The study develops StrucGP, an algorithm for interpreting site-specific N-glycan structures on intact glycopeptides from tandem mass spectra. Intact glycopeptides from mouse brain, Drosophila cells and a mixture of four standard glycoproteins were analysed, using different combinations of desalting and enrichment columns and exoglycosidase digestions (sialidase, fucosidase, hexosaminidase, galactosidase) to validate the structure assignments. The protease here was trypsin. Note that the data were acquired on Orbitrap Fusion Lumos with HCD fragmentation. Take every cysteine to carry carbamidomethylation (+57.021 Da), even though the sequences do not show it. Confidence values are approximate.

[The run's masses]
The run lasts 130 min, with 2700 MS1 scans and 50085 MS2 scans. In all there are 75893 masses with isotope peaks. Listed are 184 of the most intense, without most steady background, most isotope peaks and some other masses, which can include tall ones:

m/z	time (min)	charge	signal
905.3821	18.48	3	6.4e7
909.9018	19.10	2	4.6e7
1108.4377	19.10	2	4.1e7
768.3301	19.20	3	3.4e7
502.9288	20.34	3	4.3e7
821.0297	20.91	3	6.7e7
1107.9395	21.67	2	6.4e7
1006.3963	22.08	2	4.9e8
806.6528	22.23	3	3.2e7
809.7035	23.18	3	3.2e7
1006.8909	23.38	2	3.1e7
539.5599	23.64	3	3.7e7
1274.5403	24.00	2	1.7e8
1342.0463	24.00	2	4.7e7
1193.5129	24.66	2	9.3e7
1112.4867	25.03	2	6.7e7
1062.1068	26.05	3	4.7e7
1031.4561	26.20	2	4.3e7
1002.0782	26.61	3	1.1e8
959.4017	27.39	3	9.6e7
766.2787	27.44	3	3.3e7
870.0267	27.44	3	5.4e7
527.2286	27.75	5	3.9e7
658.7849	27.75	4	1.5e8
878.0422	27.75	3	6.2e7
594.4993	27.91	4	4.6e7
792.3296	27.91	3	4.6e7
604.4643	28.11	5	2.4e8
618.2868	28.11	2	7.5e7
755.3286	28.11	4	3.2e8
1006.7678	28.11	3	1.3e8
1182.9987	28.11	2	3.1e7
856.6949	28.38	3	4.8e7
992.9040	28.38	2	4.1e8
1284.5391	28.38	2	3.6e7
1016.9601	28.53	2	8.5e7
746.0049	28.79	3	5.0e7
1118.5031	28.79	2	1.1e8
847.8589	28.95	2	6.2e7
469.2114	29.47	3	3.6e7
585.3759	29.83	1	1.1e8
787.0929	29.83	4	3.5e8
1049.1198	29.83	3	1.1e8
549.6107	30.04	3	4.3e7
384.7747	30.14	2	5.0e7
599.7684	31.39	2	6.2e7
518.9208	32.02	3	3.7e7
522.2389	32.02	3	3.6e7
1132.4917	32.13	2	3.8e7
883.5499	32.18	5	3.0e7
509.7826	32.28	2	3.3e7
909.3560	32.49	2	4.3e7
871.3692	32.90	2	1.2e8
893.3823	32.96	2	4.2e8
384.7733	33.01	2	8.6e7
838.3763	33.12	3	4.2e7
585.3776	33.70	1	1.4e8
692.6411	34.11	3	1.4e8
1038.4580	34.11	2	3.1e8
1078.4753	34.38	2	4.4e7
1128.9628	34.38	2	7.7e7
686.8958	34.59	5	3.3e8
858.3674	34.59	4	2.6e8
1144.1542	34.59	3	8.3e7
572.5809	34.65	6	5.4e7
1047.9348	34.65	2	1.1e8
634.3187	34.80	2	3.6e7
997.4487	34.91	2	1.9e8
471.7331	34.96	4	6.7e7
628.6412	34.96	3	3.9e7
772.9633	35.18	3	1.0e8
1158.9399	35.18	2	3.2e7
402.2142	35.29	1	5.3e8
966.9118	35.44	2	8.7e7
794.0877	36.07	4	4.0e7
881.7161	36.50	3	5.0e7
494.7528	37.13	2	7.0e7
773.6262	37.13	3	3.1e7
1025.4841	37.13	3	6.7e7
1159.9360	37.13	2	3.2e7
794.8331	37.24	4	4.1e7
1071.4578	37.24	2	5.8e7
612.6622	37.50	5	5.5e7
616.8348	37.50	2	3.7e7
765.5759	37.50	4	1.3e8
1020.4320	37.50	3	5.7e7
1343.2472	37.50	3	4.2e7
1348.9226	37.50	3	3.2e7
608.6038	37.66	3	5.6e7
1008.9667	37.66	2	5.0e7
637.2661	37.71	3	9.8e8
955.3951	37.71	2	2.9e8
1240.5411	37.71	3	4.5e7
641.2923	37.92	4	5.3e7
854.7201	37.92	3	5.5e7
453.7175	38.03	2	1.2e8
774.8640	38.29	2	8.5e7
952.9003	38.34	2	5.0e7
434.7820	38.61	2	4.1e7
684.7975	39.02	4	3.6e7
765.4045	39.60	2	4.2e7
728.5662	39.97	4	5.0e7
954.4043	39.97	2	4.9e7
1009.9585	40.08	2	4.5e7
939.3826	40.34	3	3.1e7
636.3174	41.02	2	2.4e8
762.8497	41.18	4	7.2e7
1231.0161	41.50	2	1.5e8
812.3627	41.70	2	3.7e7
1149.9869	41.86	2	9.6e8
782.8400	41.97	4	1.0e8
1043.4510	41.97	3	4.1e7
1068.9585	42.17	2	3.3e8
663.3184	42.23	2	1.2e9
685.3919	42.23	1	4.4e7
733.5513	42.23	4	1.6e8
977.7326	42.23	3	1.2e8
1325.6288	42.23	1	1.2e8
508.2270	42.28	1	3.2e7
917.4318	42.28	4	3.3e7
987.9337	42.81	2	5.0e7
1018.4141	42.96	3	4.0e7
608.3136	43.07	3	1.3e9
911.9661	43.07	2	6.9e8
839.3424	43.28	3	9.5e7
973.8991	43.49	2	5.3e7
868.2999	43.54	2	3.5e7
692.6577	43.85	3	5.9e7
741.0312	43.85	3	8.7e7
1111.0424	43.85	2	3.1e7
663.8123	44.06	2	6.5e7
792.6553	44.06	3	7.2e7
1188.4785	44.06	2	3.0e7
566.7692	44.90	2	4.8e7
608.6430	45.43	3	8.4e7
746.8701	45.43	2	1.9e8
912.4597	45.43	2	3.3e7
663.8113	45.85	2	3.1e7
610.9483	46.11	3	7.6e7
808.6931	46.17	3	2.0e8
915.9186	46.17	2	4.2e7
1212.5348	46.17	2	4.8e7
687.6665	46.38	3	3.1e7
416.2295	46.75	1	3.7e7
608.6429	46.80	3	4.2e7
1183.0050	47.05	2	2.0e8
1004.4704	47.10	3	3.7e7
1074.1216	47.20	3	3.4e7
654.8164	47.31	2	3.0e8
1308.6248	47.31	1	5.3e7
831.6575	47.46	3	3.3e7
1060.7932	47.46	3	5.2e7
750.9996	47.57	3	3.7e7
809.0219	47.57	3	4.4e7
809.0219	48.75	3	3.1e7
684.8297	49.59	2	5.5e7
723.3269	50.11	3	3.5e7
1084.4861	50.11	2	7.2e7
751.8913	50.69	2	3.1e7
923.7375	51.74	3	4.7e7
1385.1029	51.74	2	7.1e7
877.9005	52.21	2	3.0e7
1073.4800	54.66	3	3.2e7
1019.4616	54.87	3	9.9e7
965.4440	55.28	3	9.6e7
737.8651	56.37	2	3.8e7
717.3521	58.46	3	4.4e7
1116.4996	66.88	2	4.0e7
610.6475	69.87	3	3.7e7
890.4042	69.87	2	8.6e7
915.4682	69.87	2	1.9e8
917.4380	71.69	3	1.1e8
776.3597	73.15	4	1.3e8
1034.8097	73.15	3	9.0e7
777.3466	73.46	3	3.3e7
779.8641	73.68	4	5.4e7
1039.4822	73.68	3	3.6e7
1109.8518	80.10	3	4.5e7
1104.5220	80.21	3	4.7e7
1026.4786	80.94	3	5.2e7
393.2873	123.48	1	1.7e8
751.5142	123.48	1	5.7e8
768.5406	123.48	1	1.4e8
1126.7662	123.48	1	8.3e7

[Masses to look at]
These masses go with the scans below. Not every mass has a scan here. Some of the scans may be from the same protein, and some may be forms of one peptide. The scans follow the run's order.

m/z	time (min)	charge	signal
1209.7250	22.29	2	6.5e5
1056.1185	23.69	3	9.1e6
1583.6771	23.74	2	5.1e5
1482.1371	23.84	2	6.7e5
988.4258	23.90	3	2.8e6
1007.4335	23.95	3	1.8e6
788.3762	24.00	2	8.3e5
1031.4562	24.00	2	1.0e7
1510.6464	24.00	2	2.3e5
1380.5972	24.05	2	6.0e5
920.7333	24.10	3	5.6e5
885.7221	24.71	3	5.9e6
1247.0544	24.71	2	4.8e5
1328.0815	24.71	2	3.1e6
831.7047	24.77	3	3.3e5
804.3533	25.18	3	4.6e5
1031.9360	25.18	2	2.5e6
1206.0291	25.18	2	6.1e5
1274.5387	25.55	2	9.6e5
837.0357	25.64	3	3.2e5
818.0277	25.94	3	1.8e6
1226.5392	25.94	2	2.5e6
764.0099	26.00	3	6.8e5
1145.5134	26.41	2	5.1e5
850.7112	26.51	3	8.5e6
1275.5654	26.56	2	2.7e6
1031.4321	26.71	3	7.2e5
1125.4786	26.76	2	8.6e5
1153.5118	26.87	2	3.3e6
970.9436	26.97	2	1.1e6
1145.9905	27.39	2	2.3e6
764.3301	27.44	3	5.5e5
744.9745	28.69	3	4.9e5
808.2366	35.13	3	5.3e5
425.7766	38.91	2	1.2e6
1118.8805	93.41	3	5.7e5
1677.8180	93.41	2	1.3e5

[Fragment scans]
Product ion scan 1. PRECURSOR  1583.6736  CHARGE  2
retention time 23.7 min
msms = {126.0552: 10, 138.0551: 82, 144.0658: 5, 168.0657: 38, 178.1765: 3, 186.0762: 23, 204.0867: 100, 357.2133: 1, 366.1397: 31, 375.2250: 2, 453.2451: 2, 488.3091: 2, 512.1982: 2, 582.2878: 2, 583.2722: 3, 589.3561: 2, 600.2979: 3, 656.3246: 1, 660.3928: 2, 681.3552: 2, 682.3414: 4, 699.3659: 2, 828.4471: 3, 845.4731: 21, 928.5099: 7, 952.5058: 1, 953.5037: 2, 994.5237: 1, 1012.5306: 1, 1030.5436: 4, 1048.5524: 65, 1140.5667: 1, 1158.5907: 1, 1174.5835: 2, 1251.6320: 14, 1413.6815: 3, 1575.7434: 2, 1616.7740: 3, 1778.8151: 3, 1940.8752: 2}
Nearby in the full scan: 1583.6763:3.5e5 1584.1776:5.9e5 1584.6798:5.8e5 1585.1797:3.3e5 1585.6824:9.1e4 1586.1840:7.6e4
Annotated peaks: 138.06 -> HexNAc fragment; 144.07 -> HexNAc fragment; 168.07 -> HexNAc-2H2O; 186.08 -> HexNAc-H2O; 204.09 -> HexNAc; 357.21 -> y(3)-18; 366.14 -> HexHexNAc; 375.23 -> y(3); 453.25 -> b(5)-18; 488.31 -> y(4); 512.20 -> HexHexNAcFuc; 582.29 -> b(6)-18; 583.27 -> b(6)-17; 589.36 -> y(5); 600.30 -> b(6); 660.39 -> y(6); 681.36 -> b(7)-18; 682.34 -> b(7)-17; 699.37 -> b(7); 845.47 -> Y0; 1048.55 -> Y1; 1251.63 -> Y2; 1413.68 -> Y3; 1575.74 -> Y4
Match: ANATIEVK with an N-glycan of about 2321 Da, composition not settled
Reliability: 90%
Next best: none
Protein: Neuroplastin (Nptn, P97300)

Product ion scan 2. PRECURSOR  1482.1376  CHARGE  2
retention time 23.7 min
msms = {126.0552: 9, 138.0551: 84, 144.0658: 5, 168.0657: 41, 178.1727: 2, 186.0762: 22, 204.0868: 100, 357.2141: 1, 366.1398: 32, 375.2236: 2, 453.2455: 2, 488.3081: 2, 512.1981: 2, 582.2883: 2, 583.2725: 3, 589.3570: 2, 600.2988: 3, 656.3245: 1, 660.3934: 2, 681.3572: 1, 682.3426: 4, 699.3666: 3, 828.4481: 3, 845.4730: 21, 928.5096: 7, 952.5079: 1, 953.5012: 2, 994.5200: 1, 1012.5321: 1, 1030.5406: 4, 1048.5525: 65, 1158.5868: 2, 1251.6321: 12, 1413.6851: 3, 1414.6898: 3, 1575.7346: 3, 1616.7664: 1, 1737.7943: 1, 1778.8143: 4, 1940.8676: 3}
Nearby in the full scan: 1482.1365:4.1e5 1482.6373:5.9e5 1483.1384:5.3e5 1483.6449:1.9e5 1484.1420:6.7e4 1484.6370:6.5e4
Annotated peaks: 138.06 -> HexNAc fragment; 144.07 -> HexNAc fragment; 168.07 -> HexNAc-2H2O; 186.08 -> HexNAc-H2O; 204.09 -> HexNAc; 357.21 -> y(3)-18; 366.14 -> HexHexNAc; 375.22 -> y(3); 453.25 -> b(5)-18; 488.31 -> y(4); 512.20 -> HexHexNAcFuc; 582.29 -> b(6)-18; 583.27 -> b(6)-17; 589.36 -> y(5); 600.30 -> b(6); 660.39 -> y(6); 681.36 -> b(7)-18; 682.34 -> b(7)-17; 699.37 -> b(7); 845.47 -> Y0; 1048.55 -> Y1; 1251.63 -> Y2; 1413.69 -> Y3; 1414.69 -> Y3 M+1; 1575.73 -> Y4; 1737.79 -> Y5
Match: ANATIEVK with an N-glycan of about 2118 Da, composition not settled
Reliability: 90%
Next best: none
Protein: Neuroplastin (Nptn, P97300)

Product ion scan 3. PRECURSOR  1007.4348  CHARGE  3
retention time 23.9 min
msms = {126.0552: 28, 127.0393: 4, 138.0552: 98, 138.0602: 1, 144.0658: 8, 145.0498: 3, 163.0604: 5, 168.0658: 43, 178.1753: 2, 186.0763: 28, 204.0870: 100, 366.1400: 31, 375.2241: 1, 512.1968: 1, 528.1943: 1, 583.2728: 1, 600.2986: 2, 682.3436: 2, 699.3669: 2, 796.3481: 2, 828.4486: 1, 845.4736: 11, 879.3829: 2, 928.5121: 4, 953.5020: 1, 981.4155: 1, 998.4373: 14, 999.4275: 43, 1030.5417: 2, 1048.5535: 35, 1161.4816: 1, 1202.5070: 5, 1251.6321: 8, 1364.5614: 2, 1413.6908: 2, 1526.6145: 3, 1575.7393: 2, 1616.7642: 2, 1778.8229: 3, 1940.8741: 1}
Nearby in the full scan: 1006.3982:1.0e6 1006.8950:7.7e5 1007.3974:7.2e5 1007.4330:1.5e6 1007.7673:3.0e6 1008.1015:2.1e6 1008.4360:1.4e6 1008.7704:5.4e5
Annotated peaks: 138.06 -> HexNAc fragment; 144.07 -> HexNAc fragment; 168.07 -> HexNAc-2H2O; 186.08 -> HexNAc-H2O; 204.09 -> HexNAc; 366.14 -> HexHexNAc; 375.22 -> y(3); 512.20 -> HexHexNAcFuc; 528.19 -> Hex2HexNAc; 583.27 -> b(6)-17; 600.30 -> b(6); 682.34 -> b(7)-17; 699.37 -> b(7); 845.47 -> Y0; 1048.55 -> Y1; 1251.63 -> Y2; 1413.69 -> Y3; 1575.74 -> Y4
Match: AN(HexNAc6Hex5Fuc1)ATIEVK
Reliability: 90%
Next best: none
Protein: Neuroplastin (Nptn, P97300)

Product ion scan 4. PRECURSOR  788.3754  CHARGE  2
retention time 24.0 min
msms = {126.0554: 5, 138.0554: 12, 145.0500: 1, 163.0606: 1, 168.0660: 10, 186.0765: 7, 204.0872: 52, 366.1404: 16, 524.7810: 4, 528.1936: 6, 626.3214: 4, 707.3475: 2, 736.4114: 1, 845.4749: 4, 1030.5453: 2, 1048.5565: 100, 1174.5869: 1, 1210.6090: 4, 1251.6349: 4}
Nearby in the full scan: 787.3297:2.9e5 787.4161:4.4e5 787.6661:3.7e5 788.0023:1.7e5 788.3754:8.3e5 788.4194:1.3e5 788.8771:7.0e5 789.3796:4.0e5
Annotated peaks: -
Match: none found

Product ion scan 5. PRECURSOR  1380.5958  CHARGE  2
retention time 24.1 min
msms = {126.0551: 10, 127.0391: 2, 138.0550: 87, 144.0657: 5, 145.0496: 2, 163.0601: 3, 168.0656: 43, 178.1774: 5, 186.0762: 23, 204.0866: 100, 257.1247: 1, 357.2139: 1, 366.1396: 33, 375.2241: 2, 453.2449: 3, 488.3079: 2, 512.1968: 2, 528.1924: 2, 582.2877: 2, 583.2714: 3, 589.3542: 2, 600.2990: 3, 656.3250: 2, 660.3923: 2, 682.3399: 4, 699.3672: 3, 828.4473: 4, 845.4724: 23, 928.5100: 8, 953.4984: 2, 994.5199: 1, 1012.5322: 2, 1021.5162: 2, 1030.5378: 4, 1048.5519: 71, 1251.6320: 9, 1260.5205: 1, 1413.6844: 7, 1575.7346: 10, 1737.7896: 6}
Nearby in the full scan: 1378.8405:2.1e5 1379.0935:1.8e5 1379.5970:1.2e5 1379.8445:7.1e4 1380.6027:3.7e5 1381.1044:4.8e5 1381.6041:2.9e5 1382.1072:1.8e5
Annotated peaks: 138.06 -> HexNAc fragment; 144.07 -> HexNAc fragment; 168.07 -> HexNAc-2H2O; 186.08 -> HexNAc-H2O; 204.09 -> HexNAc; 257.12 -> b(3); 357.21 -> y(3)-18; 366.14 -> HexHexNAc; 375.22 -> y(3); 453.24 -> b(5)-18; 488.31 -> y(4); 512.20 -> HexHexNAcFuc; 528.19 -> Hex2HexNAc; 582.29 -> b(6)-18; 583.27 -> b(6)-17; 589.35 -> y(5); 600.30 -> b(6); 660.39 -> y(6); 682.34 -> b(7)-17; 699.37 -> b(7); 845.47 -> Y0; 1048.55 -> Y1; 1251.63 -> Y2; 1413.68 -> Y3; 1575.73 -> Y4; 1737.79 -> Y5
Match: ANATIEVK with an N-glycan of about 1915 Da, composition not settled
Reliability: 90%
Next best: none
Protein: Neuroplastin (Nptn, P97300)

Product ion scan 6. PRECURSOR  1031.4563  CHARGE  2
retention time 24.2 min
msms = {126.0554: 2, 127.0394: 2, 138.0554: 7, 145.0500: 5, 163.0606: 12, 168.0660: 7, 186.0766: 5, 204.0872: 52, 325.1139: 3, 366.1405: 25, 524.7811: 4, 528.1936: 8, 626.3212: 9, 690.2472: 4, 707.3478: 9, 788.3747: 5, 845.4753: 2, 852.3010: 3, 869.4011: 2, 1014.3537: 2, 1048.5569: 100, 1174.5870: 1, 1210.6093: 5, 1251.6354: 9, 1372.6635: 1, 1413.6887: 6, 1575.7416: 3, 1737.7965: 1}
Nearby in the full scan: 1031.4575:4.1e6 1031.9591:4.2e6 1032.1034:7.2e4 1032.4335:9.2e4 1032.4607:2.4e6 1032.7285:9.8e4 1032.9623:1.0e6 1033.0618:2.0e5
Annotated peaks: -
Match: not identified

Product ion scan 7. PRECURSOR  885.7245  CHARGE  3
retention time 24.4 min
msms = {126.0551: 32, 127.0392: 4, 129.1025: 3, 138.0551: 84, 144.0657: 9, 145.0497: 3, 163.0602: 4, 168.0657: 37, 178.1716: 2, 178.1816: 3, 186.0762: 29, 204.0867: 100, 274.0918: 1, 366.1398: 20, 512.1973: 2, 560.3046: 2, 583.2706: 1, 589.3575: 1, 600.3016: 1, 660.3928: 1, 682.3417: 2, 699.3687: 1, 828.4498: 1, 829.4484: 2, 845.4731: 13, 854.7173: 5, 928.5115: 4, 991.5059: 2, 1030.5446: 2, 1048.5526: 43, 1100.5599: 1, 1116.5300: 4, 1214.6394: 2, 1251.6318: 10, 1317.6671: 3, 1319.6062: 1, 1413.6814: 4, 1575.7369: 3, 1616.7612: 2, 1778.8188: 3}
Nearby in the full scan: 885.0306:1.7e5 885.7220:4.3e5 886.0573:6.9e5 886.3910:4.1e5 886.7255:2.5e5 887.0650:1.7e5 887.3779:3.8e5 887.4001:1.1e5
Annotated peaks: 129.10 -> y(1)-18; 138.06 -> HexNAc fragment; 144.07 -> HexNAc fragment; 168.07 -> HexNAc-2H2O; 186.08 -> HexNAc-H2O; 204.09 -> HexNAc; 366.14 -> HexHexNAc; 512.20 -> HexHexNAcFuc; 583.27 -> b(6)-17; 589.36 -> y(5); 600.30 -> b(6); 660.39 -> y(6); 682.34 -> b(7)-17; 699.37 -> b(7); 845.47 -> Y0; 1048.55 -> Y1; 1251.63 -> Y2; 1413.68 -> Y3; 1575.74 -> Y4
Match: ANATIEVK carrying about 1810 Da of N-glycan of unsettled composition
Reliability: 90%
Next best: none
Protein: Neuroplastin (Nptn, P97300)

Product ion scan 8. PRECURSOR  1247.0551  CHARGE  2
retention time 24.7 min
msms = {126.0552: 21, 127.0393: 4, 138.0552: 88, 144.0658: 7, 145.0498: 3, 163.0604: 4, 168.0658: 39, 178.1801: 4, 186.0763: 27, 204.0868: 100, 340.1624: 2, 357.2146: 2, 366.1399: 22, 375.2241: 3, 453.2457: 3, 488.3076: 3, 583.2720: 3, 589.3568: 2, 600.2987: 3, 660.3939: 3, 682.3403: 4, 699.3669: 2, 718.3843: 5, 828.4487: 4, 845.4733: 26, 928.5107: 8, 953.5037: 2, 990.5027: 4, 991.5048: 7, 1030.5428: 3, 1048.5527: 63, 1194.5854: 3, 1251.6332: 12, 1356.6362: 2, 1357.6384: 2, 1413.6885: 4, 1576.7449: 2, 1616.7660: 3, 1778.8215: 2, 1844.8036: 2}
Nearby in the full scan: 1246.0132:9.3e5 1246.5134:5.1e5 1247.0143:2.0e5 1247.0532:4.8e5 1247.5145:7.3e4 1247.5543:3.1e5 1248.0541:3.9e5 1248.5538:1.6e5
Annotated peaks: 138.06 -> HexNAc fragment; 144.07 -> HexNAc fragment; 168.07 -> HexNAc-2H2O; 186.08 -> HexNAc-H2O; 204.09 -> HexNAc; 340.16 -> b(4)-18; 357.21 -> y(3)-18; 366.14 -> HexHexNAc; 375.22 -> y(3); 453.25 -> b(5)-18; 488.31 -> y(4); 583.27 -> b(6)-17; 589.36 -> y(5); 600.30 -> b(6); 660.39 -> y(6); 682.34 -> b(7)-17; 699.37 -> b(7); 845.47 -> Y0; 1048.55 -> Y1; 1251.63 -> Y2; 1413.69 -> Y3
Match: AN(HexNAc5Hex3Fuc1)ATIEVK
Reliability: 90%
Next best: none
Protein: Neuroplastin (Nptn, P97300)

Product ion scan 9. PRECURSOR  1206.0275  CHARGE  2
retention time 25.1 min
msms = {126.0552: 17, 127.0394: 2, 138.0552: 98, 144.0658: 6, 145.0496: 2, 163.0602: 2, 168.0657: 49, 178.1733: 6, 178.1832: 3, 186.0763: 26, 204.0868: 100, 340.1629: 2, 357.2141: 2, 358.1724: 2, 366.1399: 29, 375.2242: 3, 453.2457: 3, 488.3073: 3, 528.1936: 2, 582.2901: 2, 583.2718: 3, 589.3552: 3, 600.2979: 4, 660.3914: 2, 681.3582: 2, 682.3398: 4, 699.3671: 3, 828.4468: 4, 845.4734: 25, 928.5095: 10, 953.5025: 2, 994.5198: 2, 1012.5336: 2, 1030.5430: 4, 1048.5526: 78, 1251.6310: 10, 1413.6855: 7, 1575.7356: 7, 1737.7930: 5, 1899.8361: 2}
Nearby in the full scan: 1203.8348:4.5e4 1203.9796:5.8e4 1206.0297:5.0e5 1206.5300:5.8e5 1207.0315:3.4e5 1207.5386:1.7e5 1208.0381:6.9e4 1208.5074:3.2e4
Annotated peaks: 138.06 -> HexNAc fragment; 144.07 -> HexNAc fragment; 168.07 -> HexNAc-2H2O; 186.08 -> HexNAc-H2O; 204.09 -> HexNAc; 340.16 -> b(4)-18; 357.21 -> y(3)-18; 358.17 -> b(4); 366.14 -> HexHexNAc; 375.22 -> y(3); 453.25 -> b(5)-18; 488.31 -> y(4); 528.19 -> Hex2HexNAc; 582.29 -> b(6)-18; 583.27 -> b(6)-17; 589.36 -> y(5); 600.30 -> b(6); 660.39 -> y(6); 681.36 -> b(7)-18; 682.34 -> b(7)-17; 699.37 -> b(7); 845.47 -> Y0; 1048.55 -> Y1; 1251.63 -> Y2; 1413.69 -> Y3; 1575.74 -> Y4; 1737.79 -> Y5
Match: AN(HexNAc3Hex5Fuc1)ATIEVK
Reliability: 90%
Next best: none
Protein: Neuroplastin (Nptn, P97300)

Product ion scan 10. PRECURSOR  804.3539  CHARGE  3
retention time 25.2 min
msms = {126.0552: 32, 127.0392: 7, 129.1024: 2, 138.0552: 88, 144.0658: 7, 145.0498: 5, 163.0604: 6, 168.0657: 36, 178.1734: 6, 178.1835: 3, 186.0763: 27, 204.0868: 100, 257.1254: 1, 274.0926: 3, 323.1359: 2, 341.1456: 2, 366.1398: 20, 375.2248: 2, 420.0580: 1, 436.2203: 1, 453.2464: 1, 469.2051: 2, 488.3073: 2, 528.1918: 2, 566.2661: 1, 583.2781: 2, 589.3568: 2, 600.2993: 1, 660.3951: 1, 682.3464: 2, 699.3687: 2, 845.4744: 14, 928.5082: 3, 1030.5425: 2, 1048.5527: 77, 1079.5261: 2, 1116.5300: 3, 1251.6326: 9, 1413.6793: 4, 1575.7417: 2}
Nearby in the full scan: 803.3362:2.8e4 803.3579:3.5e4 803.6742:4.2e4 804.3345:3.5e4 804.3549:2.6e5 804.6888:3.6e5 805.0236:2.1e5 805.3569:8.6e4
Annotated peaks: 129.10 -> y(1)-18; 138.06 -> HexNAc fragment; 144.07 -> HexNAc fragment; 168.07 -> HexNAc-2H2O; 186.08 -> HexNAc-H2O; 204.09 -> HexNAc; 257.13 -> b(3); 341.15 -> b(4)-17; 366.14 -> HexHexNAc; 375.22 -> y(3); 453.25 -> b(5)-18; 488.31 -> y(4); 528.19 -> Hex2HexNAc; 583.28 -> b(6)-17; 589.36 -> y(5); 600.30 -> b(6); 660.40 -> y(6); 682.35 -> b(7)-17; 699.37 -> b(7); 845.47 -> Y0; 1048.55 -> Y1; 1251.63 -> Y2; 1413.68 -> Y3; 1575.74 -> Y4
Match: AN(HexNAc3Hex5Fuc1)ATIEVK
Reliability: 90%
Next best: none
Protein: Neuroplastin (Nptn, P97300)

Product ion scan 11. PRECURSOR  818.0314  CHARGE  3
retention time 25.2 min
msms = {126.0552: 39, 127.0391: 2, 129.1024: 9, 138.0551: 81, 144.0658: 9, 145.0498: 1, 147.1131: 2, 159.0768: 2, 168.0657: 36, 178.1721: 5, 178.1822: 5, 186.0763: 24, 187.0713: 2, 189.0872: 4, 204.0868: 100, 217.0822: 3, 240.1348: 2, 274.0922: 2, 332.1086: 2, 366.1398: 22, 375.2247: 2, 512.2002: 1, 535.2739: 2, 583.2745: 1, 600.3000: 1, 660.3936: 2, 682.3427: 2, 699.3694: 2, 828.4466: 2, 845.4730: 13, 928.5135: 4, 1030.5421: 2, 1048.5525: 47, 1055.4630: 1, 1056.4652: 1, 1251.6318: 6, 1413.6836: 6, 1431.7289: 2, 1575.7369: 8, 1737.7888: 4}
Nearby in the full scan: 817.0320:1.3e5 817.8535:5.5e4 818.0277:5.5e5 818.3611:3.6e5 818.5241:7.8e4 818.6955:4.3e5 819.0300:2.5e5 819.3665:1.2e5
Annotated peaks: 129.10 -> y(1)-18; 138.06 -> HexNAc fragment; 144.07 -> HexNAc fragment; 147.11 -> y(1); 168.07 -> HexNAc-2H2O; 186.08 -> HexNAc-H2O; 204.09 -> HexNAc; 366.14 -> HexHexNAc; 375.22 -> y(3); 512.20 -> HexHexNAcFuc; 583.27 -> b(6)-17; 600.30 -> b(6); 660.39 -> y(6); 682.34 -> b(7)-17; 699.37 -> b(7); 845.47 -> Y0; 1048.55 -> Y1; 1251.63 -> Y2; 1413.68 -> Y3; 1575.74 -> Y4; 1737.79 -> Y5
Match: ANATIEVK, glycosylated (about 1607 Da of glycan, composition uncertain)
Reliability: 90%
Next best: none
Protein: Neuroplastin (Nptn, P97300)

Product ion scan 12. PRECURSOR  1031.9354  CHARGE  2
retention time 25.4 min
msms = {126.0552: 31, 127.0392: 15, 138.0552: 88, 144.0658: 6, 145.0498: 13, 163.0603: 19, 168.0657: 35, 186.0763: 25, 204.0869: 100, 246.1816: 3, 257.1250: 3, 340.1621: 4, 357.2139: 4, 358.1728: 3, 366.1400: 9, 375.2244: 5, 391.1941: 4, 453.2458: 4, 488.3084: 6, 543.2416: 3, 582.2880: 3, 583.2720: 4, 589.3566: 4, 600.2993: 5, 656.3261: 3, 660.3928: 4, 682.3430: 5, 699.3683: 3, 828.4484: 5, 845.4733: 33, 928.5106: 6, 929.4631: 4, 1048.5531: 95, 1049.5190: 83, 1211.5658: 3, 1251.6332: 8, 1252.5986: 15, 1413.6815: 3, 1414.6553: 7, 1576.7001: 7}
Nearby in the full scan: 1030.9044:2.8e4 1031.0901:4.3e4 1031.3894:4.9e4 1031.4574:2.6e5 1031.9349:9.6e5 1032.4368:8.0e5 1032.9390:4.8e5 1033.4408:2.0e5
Annotated peaks: -
Match: unassigned

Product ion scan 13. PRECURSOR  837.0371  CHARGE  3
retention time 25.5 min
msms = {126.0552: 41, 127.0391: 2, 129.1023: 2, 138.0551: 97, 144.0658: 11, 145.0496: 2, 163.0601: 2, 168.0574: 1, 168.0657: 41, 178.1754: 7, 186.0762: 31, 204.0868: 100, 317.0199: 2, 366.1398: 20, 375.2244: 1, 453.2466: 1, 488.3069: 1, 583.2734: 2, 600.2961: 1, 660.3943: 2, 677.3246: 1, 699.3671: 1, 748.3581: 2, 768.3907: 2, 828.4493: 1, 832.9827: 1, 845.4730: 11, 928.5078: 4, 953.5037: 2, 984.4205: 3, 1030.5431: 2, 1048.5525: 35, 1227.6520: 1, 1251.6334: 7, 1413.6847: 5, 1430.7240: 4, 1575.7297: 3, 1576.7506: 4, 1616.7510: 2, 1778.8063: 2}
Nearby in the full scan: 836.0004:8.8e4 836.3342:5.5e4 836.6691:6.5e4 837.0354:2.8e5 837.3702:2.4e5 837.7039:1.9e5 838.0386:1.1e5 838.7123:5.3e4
Annotated peaks: 129.10 -> y(1)-18; 138.06 -> HexNAc fragment; 144.07 -> HexNAc fragment; 168.07 -> HexNAc-2H2O; 186.08 -> HexNAc-H2O; 204.09 -> HexNAc; 366.14 -> HexHexNAc; 375.22 -> y(3); 453.25 -> b(5)-18; 488.31 -> y(4); 583.27 -> b(6)-17; 600.30 -> b(6); 660.39 -> y(6); 699.37 -> b(7); 845.47 -> Y0; 1048.55 -> Y1; 1251.63 -> Y2; 1413.68 -> Y3; 1575.73 -> Y4
Match: AN(HexNAc5Hex4)ATIEVK
Reliability: 90%
Next best: none
Protein: Neuroplastin (Nptn, P97300)

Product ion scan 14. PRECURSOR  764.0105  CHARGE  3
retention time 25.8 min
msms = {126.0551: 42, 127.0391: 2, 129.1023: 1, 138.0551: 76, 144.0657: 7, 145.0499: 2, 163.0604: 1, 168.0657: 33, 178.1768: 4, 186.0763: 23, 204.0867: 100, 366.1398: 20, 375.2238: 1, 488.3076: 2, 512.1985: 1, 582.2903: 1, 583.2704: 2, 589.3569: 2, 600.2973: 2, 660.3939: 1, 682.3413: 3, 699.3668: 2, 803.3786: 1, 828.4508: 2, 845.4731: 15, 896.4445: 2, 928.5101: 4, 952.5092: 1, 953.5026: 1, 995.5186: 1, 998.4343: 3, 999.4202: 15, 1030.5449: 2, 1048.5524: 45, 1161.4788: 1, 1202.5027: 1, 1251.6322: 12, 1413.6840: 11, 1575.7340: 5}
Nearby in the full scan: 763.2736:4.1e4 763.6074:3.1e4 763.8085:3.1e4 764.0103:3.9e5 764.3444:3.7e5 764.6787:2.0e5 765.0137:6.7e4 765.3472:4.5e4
Annotated peaks: 129.10 -> y(1)-18; 138.06 -> HexNAc fragment; 144.07 -> HexNAc fragment; 168.07 -> HexNAc-2H2O; 186.08 -> HexNAc-H2O; 204.09 -> HexNAc; 366.14 -> HexHexNAc; 375.22 -> y(3); 488.31 -> y(4); 512.20 -> HexHexNAcFuc; 582.29 -> b(6)-18; 583.27 -> b(6)-17; 589.36 -> y(5); 600.30 -> b(6); 660.39 -> y(6); 682.34 -> b(7)-17; 699.37 -> b(7); 845.47 -> Y0; 1048.55 -> Y1; 1251.63 -> Y2; 1413.68 -> Y3; 1575.73 -> Y4
Match: AN(HexNAc4Hex3Fuc1)ATIEVK
Reliability: 90%
Next best: none
Protein: Neuroplastin (Nptn, P97300)

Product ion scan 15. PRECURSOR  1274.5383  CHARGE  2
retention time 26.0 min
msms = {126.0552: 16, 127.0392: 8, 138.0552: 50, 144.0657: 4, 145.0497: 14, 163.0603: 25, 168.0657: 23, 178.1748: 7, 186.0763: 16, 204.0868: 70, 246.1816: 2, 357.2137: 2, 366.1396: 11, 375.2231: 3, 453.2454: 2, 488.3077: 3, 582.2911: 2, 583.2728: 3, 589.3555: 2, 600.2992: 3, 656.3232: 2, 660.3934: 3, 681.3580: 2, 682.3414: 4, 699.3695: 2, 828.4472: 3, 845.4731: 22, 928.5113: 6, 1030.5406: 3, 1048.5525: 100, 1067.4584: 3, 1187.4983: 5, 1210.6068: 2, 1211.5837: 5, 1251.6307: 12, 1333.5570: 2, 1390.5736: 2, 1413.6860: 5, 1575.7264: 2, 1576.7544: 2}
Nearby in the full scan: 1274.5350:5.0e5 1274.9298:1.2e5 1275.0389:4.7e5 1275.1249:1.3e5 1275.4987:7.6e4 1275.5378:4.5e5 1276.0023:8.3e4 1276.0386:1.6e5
Annotated peaks: 138.06 -> HexNAc fragment; 144.07 -> HexNAc fragment; 168.07 -> HexNAc-2H2O; 186.08 -> HexNAc-H2O; 204.09 -> HexNAc; 246.18 -> y(2); 357.21 -> y(3)-18; 366.14 -> HexHexNAc; 375.22 -> y(3); 453.25 -> b(5)-18; 488.31 -> y(4); 582.29 -> b(6)-18; 583.27 -> b(6)-17; 589.36 -> y(5); 600.30 -> b(6); 660.39 -> y(6); 681.36 -> b(7)-18; 682.34 -> b(7)-17; 699.37 -> b(7); 845.47 -> Y0; 1048.55 -> Y1; 1251.63 -> Y2; 1413.69 -> Y3; 1575.73 -> Y4
Match: AN(HexNAc2Hex8)ATIEVK
Reliability: 90%
Next best: none
Protein: Neuroplastin (Nptn, P97300)

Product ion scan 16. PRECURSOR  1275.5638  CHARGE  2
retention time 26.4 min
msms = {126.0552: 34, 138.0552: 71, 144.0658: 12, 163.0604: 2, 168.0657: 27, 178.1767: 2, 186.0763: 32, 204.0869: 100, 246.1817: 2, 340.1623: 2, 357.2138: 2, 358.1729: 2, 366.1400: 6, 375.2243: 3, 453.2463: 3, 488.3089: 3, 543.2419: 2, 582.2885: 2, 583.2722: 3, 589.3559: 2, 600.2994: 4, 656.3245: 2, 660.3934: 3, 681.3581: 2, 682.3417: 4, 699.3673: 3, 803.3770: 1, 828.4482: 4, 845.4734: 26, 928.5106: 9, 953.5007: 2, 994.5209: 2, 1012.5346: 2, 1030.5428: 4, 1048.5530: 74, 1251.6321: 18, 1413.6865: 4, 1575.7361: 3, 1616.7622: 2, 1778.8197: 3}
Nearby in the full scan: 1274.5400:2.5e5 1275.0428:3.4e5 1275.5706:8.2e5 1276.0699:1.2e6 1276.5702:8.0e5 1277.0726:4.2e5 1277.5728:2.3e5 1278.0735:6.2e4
Annotated peaks: 138.06 -> HexNAc fragment; 144.07 -> HexNAc fragment; 168.07 -> HexNAc-2H2O; 186.08 -> HexNAc-H2O; 204.09 -> HexNAc; 246.18 -> y(2); 340.16 -> b(4)-18; 357.21 -> y(3)-18; 358.17 -> b(4); 366.14 -> HexHexNAc; 375.22 -> y(3); 453.25 -> b(5)-18; 488.31 -> y(4); 582.29 -> b(6)-18; 583.27 -> b(6)-17; 589.36 -> y(5); 600.30 -> b(6); 660.39 -> y(6); 681.36 -> b(7)-18; 682.34 -> b(7)-17; 699.37 -> b(7); 845.47 -> Y0; 1048.55 -> Y1; 1251.63 -> Y2; 1413.69 -> Y3; 1575.74 -> Y4
Match: AN(HexNAc6Hex3)ATIEVK
Reliability: 90%
Next best: none
Protein: Neuroplastin (Nptn, P97300)

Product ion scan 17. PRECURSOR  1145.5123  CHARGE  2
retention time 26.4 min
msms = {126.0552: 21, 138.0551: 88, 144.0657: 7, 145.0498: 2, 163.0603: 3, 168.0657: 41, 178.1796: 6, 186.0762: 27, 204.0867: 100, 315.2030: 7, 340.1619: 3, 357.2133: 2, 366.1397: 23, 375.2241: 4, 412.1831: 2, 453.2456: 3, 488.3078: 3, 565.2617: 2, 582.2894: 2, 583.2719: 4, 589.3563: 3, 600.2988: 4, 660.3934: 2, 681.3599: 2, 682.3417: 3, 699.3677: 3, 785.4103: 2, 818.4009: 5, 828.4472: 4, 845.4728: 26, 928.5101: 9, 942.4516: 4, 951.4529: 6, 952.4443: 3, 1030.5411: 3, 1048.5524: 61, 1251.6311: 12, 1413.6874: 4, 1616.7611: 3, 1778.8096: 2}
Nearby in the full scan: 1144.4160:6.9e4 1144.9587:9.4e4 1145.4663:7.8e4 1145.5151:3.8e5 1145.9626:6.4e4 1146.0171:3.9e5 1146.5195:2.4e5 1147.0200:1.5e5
Annotated peaks: 138.06 -> HexNAc fragment; 144.07 -> HexNAc fragment; 168.07 -> HexNAc-2H2O; 186.08 -> HexNAc-H2O; 204.09 -> HexNAc; 340.16 -> b(4)-18; 357.21 -> y(3)-18; 366.14 -> HexHexNAc; 375.22 -> y(3); 453.25 -> b(5)-18; 488.31 -> y(4); 582.29 -> b(6)-18; 583.27 -> b(6)-17; 589.36 -> y(5); 600.30 -> b(6); 660.39 -> y(6); 681.36 -> b(7)-18; 682.34 -> b(7)-17; 699.37 -> b(7); 845.47 -> Y0; 1048.55 -> Y1; 1251.63 -> Y2; 1413.69 -> Y3
Match: AN(HexNAc4Hex3Fuc1)ATIEVK
Reliability: 90%
Next best: none
Protein: Neuroplastin (Nptn, P97300)

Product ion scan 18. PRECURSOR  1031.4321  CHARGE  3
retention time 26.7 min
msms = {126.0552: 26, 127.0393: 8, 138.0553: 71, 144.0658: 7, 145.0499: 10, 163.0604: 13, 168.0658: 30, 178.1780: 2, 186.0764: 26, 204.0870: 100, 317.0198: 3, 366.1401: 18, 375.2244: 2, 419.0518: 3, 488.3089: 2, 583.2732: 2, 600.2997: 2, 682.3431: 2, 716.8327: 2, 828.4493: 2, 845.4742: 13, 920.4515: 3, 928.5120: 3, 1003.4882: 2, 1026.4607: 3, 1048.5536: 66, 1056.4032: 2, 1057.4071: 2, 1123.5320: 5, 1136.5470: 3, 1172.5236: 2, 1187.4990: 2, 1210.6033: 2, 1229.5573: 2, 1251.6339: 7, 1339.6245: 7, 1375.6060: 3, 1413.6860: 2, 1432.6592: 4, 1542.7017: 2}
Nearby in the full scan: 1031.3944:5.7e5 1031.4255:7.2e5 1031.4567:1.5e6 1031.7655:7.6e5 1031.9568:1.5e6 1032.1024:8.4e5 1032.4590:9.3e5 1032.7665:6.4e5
Annotated peaks: 138.06 -> HexNAc fragment; 144.07 -> HexNAc fragment; 168.07 -> HexNAc-2H2O; 186.08 -> HexNAc-H2O; 204.09 -> HexNAc; 366.14 -> HexHexNAc; 375.22 -> y(3); 488.31 -> y(4); 583.27 -> b(6)-17; 600.30 -> b(6); 682.34 -> b(7)-17; 845.47 -> Y0; 1048.55 -> Y1; 1251.63 -> Y2; 1413.69 -> Y3
Match: ANATIEVK plus an N-glycan near 2247 Da; its composition is open
Reliability: 90%
Next best: none
Protein: Neuroplastin (Nptn, P97300)

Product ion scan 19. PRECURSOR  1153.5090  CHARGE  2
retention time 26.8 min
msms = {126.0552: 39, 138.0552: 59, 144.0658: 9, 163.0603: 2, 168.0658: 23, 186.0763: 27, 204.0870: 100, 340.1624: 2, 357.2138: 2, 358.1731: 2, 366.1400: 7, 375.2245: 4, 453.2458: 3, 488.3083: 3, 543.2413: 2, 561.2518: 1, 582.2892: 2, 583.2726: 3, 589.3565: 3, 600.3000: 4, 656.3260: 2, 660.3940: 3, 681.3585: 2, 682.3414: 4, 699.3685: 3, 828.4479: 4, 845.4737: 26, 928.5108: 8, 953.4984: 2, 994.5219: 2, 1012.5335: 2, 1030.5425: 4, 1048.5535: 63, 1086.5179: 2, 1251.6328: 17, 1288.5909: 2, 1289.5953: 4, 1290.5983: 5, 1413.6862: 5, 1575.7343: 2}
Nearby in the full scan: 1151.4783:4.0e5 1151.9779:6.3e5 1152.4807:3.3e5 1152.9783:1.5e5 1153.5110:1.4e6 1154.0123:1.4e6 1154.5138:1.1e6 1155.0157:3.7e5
Annotated peaks: 138.06 -> HexNAc fragment; 144.07 -> HexNAc fragment; 168.07 -> HexNAc-2H2O; 186.08 -> HexNAc-H2O; 204.09 -> HexNAc; 340.16 -> b(4)-18; 357.21 -> y(3)-18; 358.17 -> b(4); 366.14 -> HexHexNAc; 375.22 -> y(3); 453.25 -> b(5)-18; 488.31 -> y(4); 582.29 -> b(6)-18; 583.27 -> b(6)-17; 589.36 -> y(5); 600.30 -> b(6); 660.39 -> y(6); 681.36 -> b(7)-18; 682.34 -> b(7)-17; 699.37 -> b(7); 845.47 -> Y0; 1048.55 -> Y1; 1251.63 -> Y2; 1413.69 -> Y3; 1575.73 -> Y4
Match: AN(HexNAc4Hex4)ATIEVK
Reliability: 90%
Next best: none
Protein: Neuroplastin (Nptn, P97300)

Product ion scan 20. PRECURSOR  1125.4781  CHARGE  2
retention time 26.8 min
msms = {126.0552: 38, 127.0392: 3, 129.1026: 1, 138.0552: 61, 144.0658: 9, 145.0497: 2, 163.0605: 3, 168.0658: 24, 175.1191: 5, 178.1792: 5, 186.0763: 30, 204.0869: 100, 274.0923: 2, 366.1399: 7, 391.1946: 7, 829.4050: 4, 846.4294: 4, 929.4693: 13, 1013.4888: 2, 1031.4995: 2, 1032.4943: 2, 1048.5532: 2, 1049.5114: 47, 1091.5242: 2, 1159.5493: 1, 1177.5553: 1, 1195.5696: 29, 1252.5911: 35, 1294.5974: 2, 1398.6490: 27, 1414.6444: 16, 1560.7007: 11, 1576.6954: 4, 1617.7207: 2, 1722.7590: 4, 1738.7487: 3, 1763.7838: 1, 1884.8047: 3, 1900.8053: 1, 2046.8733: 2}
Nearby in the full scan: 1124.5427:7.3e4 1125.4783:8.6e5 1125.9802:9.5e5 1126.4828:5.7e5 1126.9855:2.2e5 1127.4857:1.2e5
Annotated peaks: 138.06 -> HexNAc fragment; 144.07 -> HexNAc fragment; 168.07 -> HexNAc-2H2O; 175.12 -> y(1); 186.08 -> HexNAc-H2O; 204.09 -> HexNAc; 366.14 -> HexHexNAc; 391.19 -> y(3); 846.43 -> Y0; 1049.51 -> Y1; 1195.57 -> Y1+Fuc; 1252.59 -> Y2; 1398.65 -> Y2+Fuc; 1414.64 -> Y3; 1576.70 -> Y4; 1738.75 -> Y5
Match: LLN(HexNAc3Hex4Fuc1)DSER
Reliability: 90%
Next best: none
Protein: Glypican-1 (Gpc1, Q9QZF2)

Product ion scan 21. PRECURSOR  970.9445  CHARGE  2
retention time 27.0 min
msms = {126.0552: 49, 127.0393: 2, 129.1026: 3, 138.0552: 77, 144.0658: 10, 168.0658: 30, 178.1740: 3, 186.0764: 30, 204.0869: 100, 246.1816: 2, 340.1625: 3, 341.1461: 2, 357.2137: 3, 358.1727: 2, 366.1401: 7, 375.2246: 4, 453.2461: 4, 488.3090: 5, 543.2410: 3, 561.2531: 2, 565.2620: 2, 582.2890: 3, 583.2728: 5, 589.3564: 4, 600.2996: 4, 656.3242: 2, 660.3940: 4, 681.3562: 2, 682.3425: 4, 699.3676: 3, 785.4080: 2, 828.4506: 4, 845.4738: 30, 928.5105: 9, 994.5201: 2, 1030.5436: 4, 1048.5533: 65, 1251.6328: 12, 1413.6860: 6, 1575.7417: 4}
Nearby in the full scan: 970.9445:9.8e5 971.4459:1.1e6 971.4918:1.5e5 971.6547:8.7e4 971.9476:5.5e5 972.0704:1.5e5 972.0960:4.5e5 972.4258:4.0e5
Annotated peaks: 129.10 -> y(1)-18; 138.06 -> HexNAc fragment; 144.07 -> HexNAc fragment; 168.07 -> HexNAc-2H2O; 186.08 -> HexNAc-H2O; 204.09 -> HexNAc; 246.18 -> y(2); 340.16 -> b(4)-18; 341.15 -> b(4)-17; 357.21 -> y(3)-18; 358.17 -> b(4); 366.14 -> HexHexNAc; 375.22 -> y(3); 453.25 -> b(5)-18; 488.31 -> y(4); 582.29 -> b(6)-18; 583.27 -> b(6)-17; 589.36 -> y(5); 600.30 -> b(6); 660.39 -> y(6); 681.36 -> b(7)-18; 682.34 -> b(7)-17; 699.37 -> b(7); 845.47 -> Y0; 1048.55 -> Y1; 1251.63 -> Y2; 1413.69 -> Y3; 1575.74 -> Y4
Match: AN(HexNAc3Hex3)ATIEVK
Reliability: 90%
Next best: none
Protein: Neuroplastin (Nptn, P97300)

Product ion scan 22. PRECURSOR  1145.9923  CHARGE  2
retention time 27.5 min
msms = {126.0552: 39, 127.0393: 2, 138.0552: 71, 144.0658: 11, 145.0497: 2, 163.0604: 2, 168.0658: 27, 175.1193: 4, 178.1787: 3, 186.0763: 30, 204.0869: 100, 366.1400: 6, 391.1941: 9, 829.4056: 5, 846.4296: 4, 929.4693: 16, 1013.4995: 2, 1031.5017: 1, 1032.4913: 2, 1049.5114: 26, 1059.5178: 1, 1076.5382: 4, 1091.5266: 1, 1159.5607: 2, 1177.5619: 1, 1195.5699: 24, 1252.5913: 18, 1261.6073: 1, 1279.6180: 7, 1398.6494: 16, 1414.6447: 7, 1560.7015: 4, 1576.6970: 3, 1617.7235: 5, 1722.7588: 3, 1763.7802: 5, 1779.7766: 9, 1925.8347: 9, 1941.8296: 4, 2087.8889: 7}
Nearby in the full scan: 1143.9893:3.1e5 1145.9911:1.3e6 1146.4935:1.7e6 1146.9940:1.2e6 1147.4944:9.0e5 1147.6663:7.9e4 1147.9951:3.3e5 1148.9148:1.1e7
Annotated peaks: 138.06 -> HexNAc fragment; 144.07 -> HexNAc fragment; 168.07 -> HexNAc-2H2O; 175.12 -> y(1); 186.08 -> HexNAc-H2O; 204.09 -> HexNAc; 366.14 -> HexHexNAc; 391.19 -> y(3); 846.43 -> Y0; 1049.51 -> Y1; 1195.57 -> Y1+Fuc; 1252.59 -> Y2; 1398.65 -> Y2+Fuc; 1414.64 -> Y3; 1576.70 -> Y4
Match: LLN(HexNAc4Hex3Fuc1)DSER
Reliability: 90%
Next best: none
Protein: Glypican-1 (Gpc1, Q9QZF2)

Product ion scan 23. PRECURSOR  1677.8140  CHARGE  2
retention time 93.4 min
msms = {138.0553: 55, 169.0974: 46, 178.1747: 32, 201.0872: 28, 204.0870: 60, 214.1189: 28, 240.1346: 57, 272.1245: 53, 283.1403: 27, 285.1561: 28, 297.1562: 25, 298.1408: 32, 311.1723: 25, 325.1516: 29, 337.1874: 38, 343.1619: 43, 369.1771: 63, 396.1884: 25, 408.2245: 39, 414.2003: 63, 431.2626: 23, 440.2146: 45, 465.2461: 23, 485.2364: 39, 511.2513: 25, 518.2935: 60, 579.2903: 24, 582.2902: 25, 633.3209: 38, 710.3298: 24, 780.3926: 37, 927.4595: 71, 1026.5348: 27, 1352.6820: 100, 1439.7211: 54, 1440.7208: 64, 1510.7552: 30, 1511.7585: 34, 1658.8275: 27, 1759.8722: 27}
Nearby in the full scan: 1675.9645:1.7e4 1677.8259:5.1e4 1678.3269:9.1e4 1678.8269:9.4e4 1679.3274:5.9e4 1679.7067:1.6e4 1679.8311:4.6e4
Annotated peaks: 169.10 -> int AP; 201.09 -> b(2); 214.12 -> int NV; 240.13 -> int AAP; 272.12 -> b(3); 283.14 -> int PGQ; 285.16 -> int ANV; 297.16 -> int PAAG; 311.17 -> int AAAP; 325.15 -> b(4)-18; 337.19 -> int APAP; 343.16 -> b(4); 396.19 -> b(5)-18; 408.22 -> int PAPAA; 414.20 -> b(5); 431.26 -> y(4); 465.25 -> int PAPAAG; 485.24 -> b(6); 518.29 -> y(5); 582.29 -> b(7); 633.32 -> y(6); 780.39 -> y(7); 927.46 -> y(8); 1026.53 -> y(9); 1352.68 -> y(12); 1439.72 -> y(13); 1440.72 -> y(13) M+1; 1510.76 -> y(14); 1511.76 -> y(14) M+1
Match: AEAAAAPAPAAGPGQMSFTFASPTQVFFDSANVK
Reliability: 90%
Next best: none
Protein: ATP synthase F(1) complex subunit delta, mitochondrial (Atp5f1d, Q9D3D9)

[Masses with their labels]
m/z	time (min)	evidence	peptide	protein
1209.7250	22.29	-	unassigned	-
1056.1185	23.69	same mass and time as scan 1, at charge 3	ANATIEVK with an N-glycan of about 2321 Da, composition not settled	Nptn
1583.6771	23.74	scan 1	ANATIEVK with an N-glycan of about 2321 Da, composition not settled	Nptn
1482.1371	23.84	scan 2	ANATIEVK with an N-glycan of about 2118 Da, composition not settled	Nptn
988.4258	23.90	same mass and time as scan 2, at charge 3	ANATIEVK with an N-glycan of about 2118 Da, composition not settled	Nptn
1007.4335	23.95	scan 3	AN(HexNAc6Hex5Fuc1)ATIEVK	Nptn
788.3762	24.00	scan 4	unassigned	-
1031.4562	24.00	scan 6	unassigned	-
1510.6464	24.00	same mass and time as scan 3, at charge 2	AN(HexNAc6Hex5Fuc1)ATIEVK	Nptn
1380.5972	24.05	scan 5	ANATIEVK, glycosylated (about 1915 Da of glycan, composition uncertain)	Nptn
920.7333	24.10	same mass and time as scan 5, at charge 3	ANATIEVK carrying about 1915 Da of N-glycan of unsettled composition	Nptn
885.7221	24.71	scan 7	ANATIEVK carrying about 1810 Da of N-glycan of unsettled composition	Nptn
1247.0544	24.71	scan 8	AN(HexNAc5Hex3Fuc1)ATIEVK	Nptn
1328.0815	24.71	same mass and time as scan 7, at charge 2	ANATIEVK, glycosylated (about 1810 Da of glycan, composition uncertain)	Nptn
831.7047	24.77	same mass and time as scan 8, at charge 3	AN(HexNAc5Hex3Fuc1)ATIEVK	Nptn
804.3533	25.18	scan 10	AN(HexNAc3Hex5Fuc1)ATIEVK	Nptn
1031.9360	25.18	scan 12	unassigned	-
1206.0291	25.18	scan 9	AN(HexNAc3Hex5Fuc1)ATIEVK	Nptn
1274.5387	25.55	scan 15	AN(HexNAc2Hex8)ATIEVK	Nptn
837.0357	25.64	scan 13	AN(HexNAc5Hex4)ATIEVK	Nptn
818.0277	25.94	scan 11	ANATIEVK carrying about 1607 Da of N-glycan of unsettled composition	Nptn
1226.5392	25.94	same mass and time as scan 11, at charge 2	ANATIEVK, glycosylated (about 1607 Da of glycan, composition uncertain)	Nptn
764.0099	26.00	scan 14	AN(HexNAc4Hex3Fuc1)ATIEVK	Nptn
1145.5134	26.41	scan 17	AN(HexNAc4Hex3Fuc1)ATIEVK	Nptn
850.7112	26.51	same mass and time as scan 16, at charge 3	AN(HexNAc6Hex3)ATIEVK	Nptn
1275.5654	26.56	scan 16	AN(HexNAc6Hex3)ATIEVK	Nptn
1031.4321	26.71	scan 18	ANATIEVK with an N-glycan of about 2247 Da, composition not settled	Nptn
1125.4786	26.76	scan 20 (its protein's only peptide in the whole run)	LLN(HexNAc3Hex4Fuc1)DSER	Gpc1 (rests on one peptide)
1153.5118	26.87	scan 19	AN(HexNAc4Hex4)ATIEVK	Nptn
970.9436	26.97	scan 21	AN(HexNAc3Hex3)ATIEVK	Nptn
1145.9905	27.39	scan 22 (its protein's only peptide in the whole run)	LLN(HexNAc4Hex3Fuc1)DSER	Gpc1 (rests on one peptide)
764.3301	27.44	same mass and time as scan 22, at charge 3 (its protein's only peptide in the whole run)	LLN(HexNAc4Hex3Fuc1)DSER	Gpc1 (rests on one peptide)
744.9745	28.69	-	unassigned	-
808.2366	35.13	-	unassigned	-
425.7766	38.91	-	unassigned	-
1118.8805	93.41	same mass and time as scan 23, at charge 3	AEAAAAPAPAAGPGQMSFTFASPTQVFFDSANVK	Atp5f1d
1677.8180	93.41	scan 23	AEAAAAPAPAAGPGQMSFTFASPTQVFFDSANVK	Atp5f1d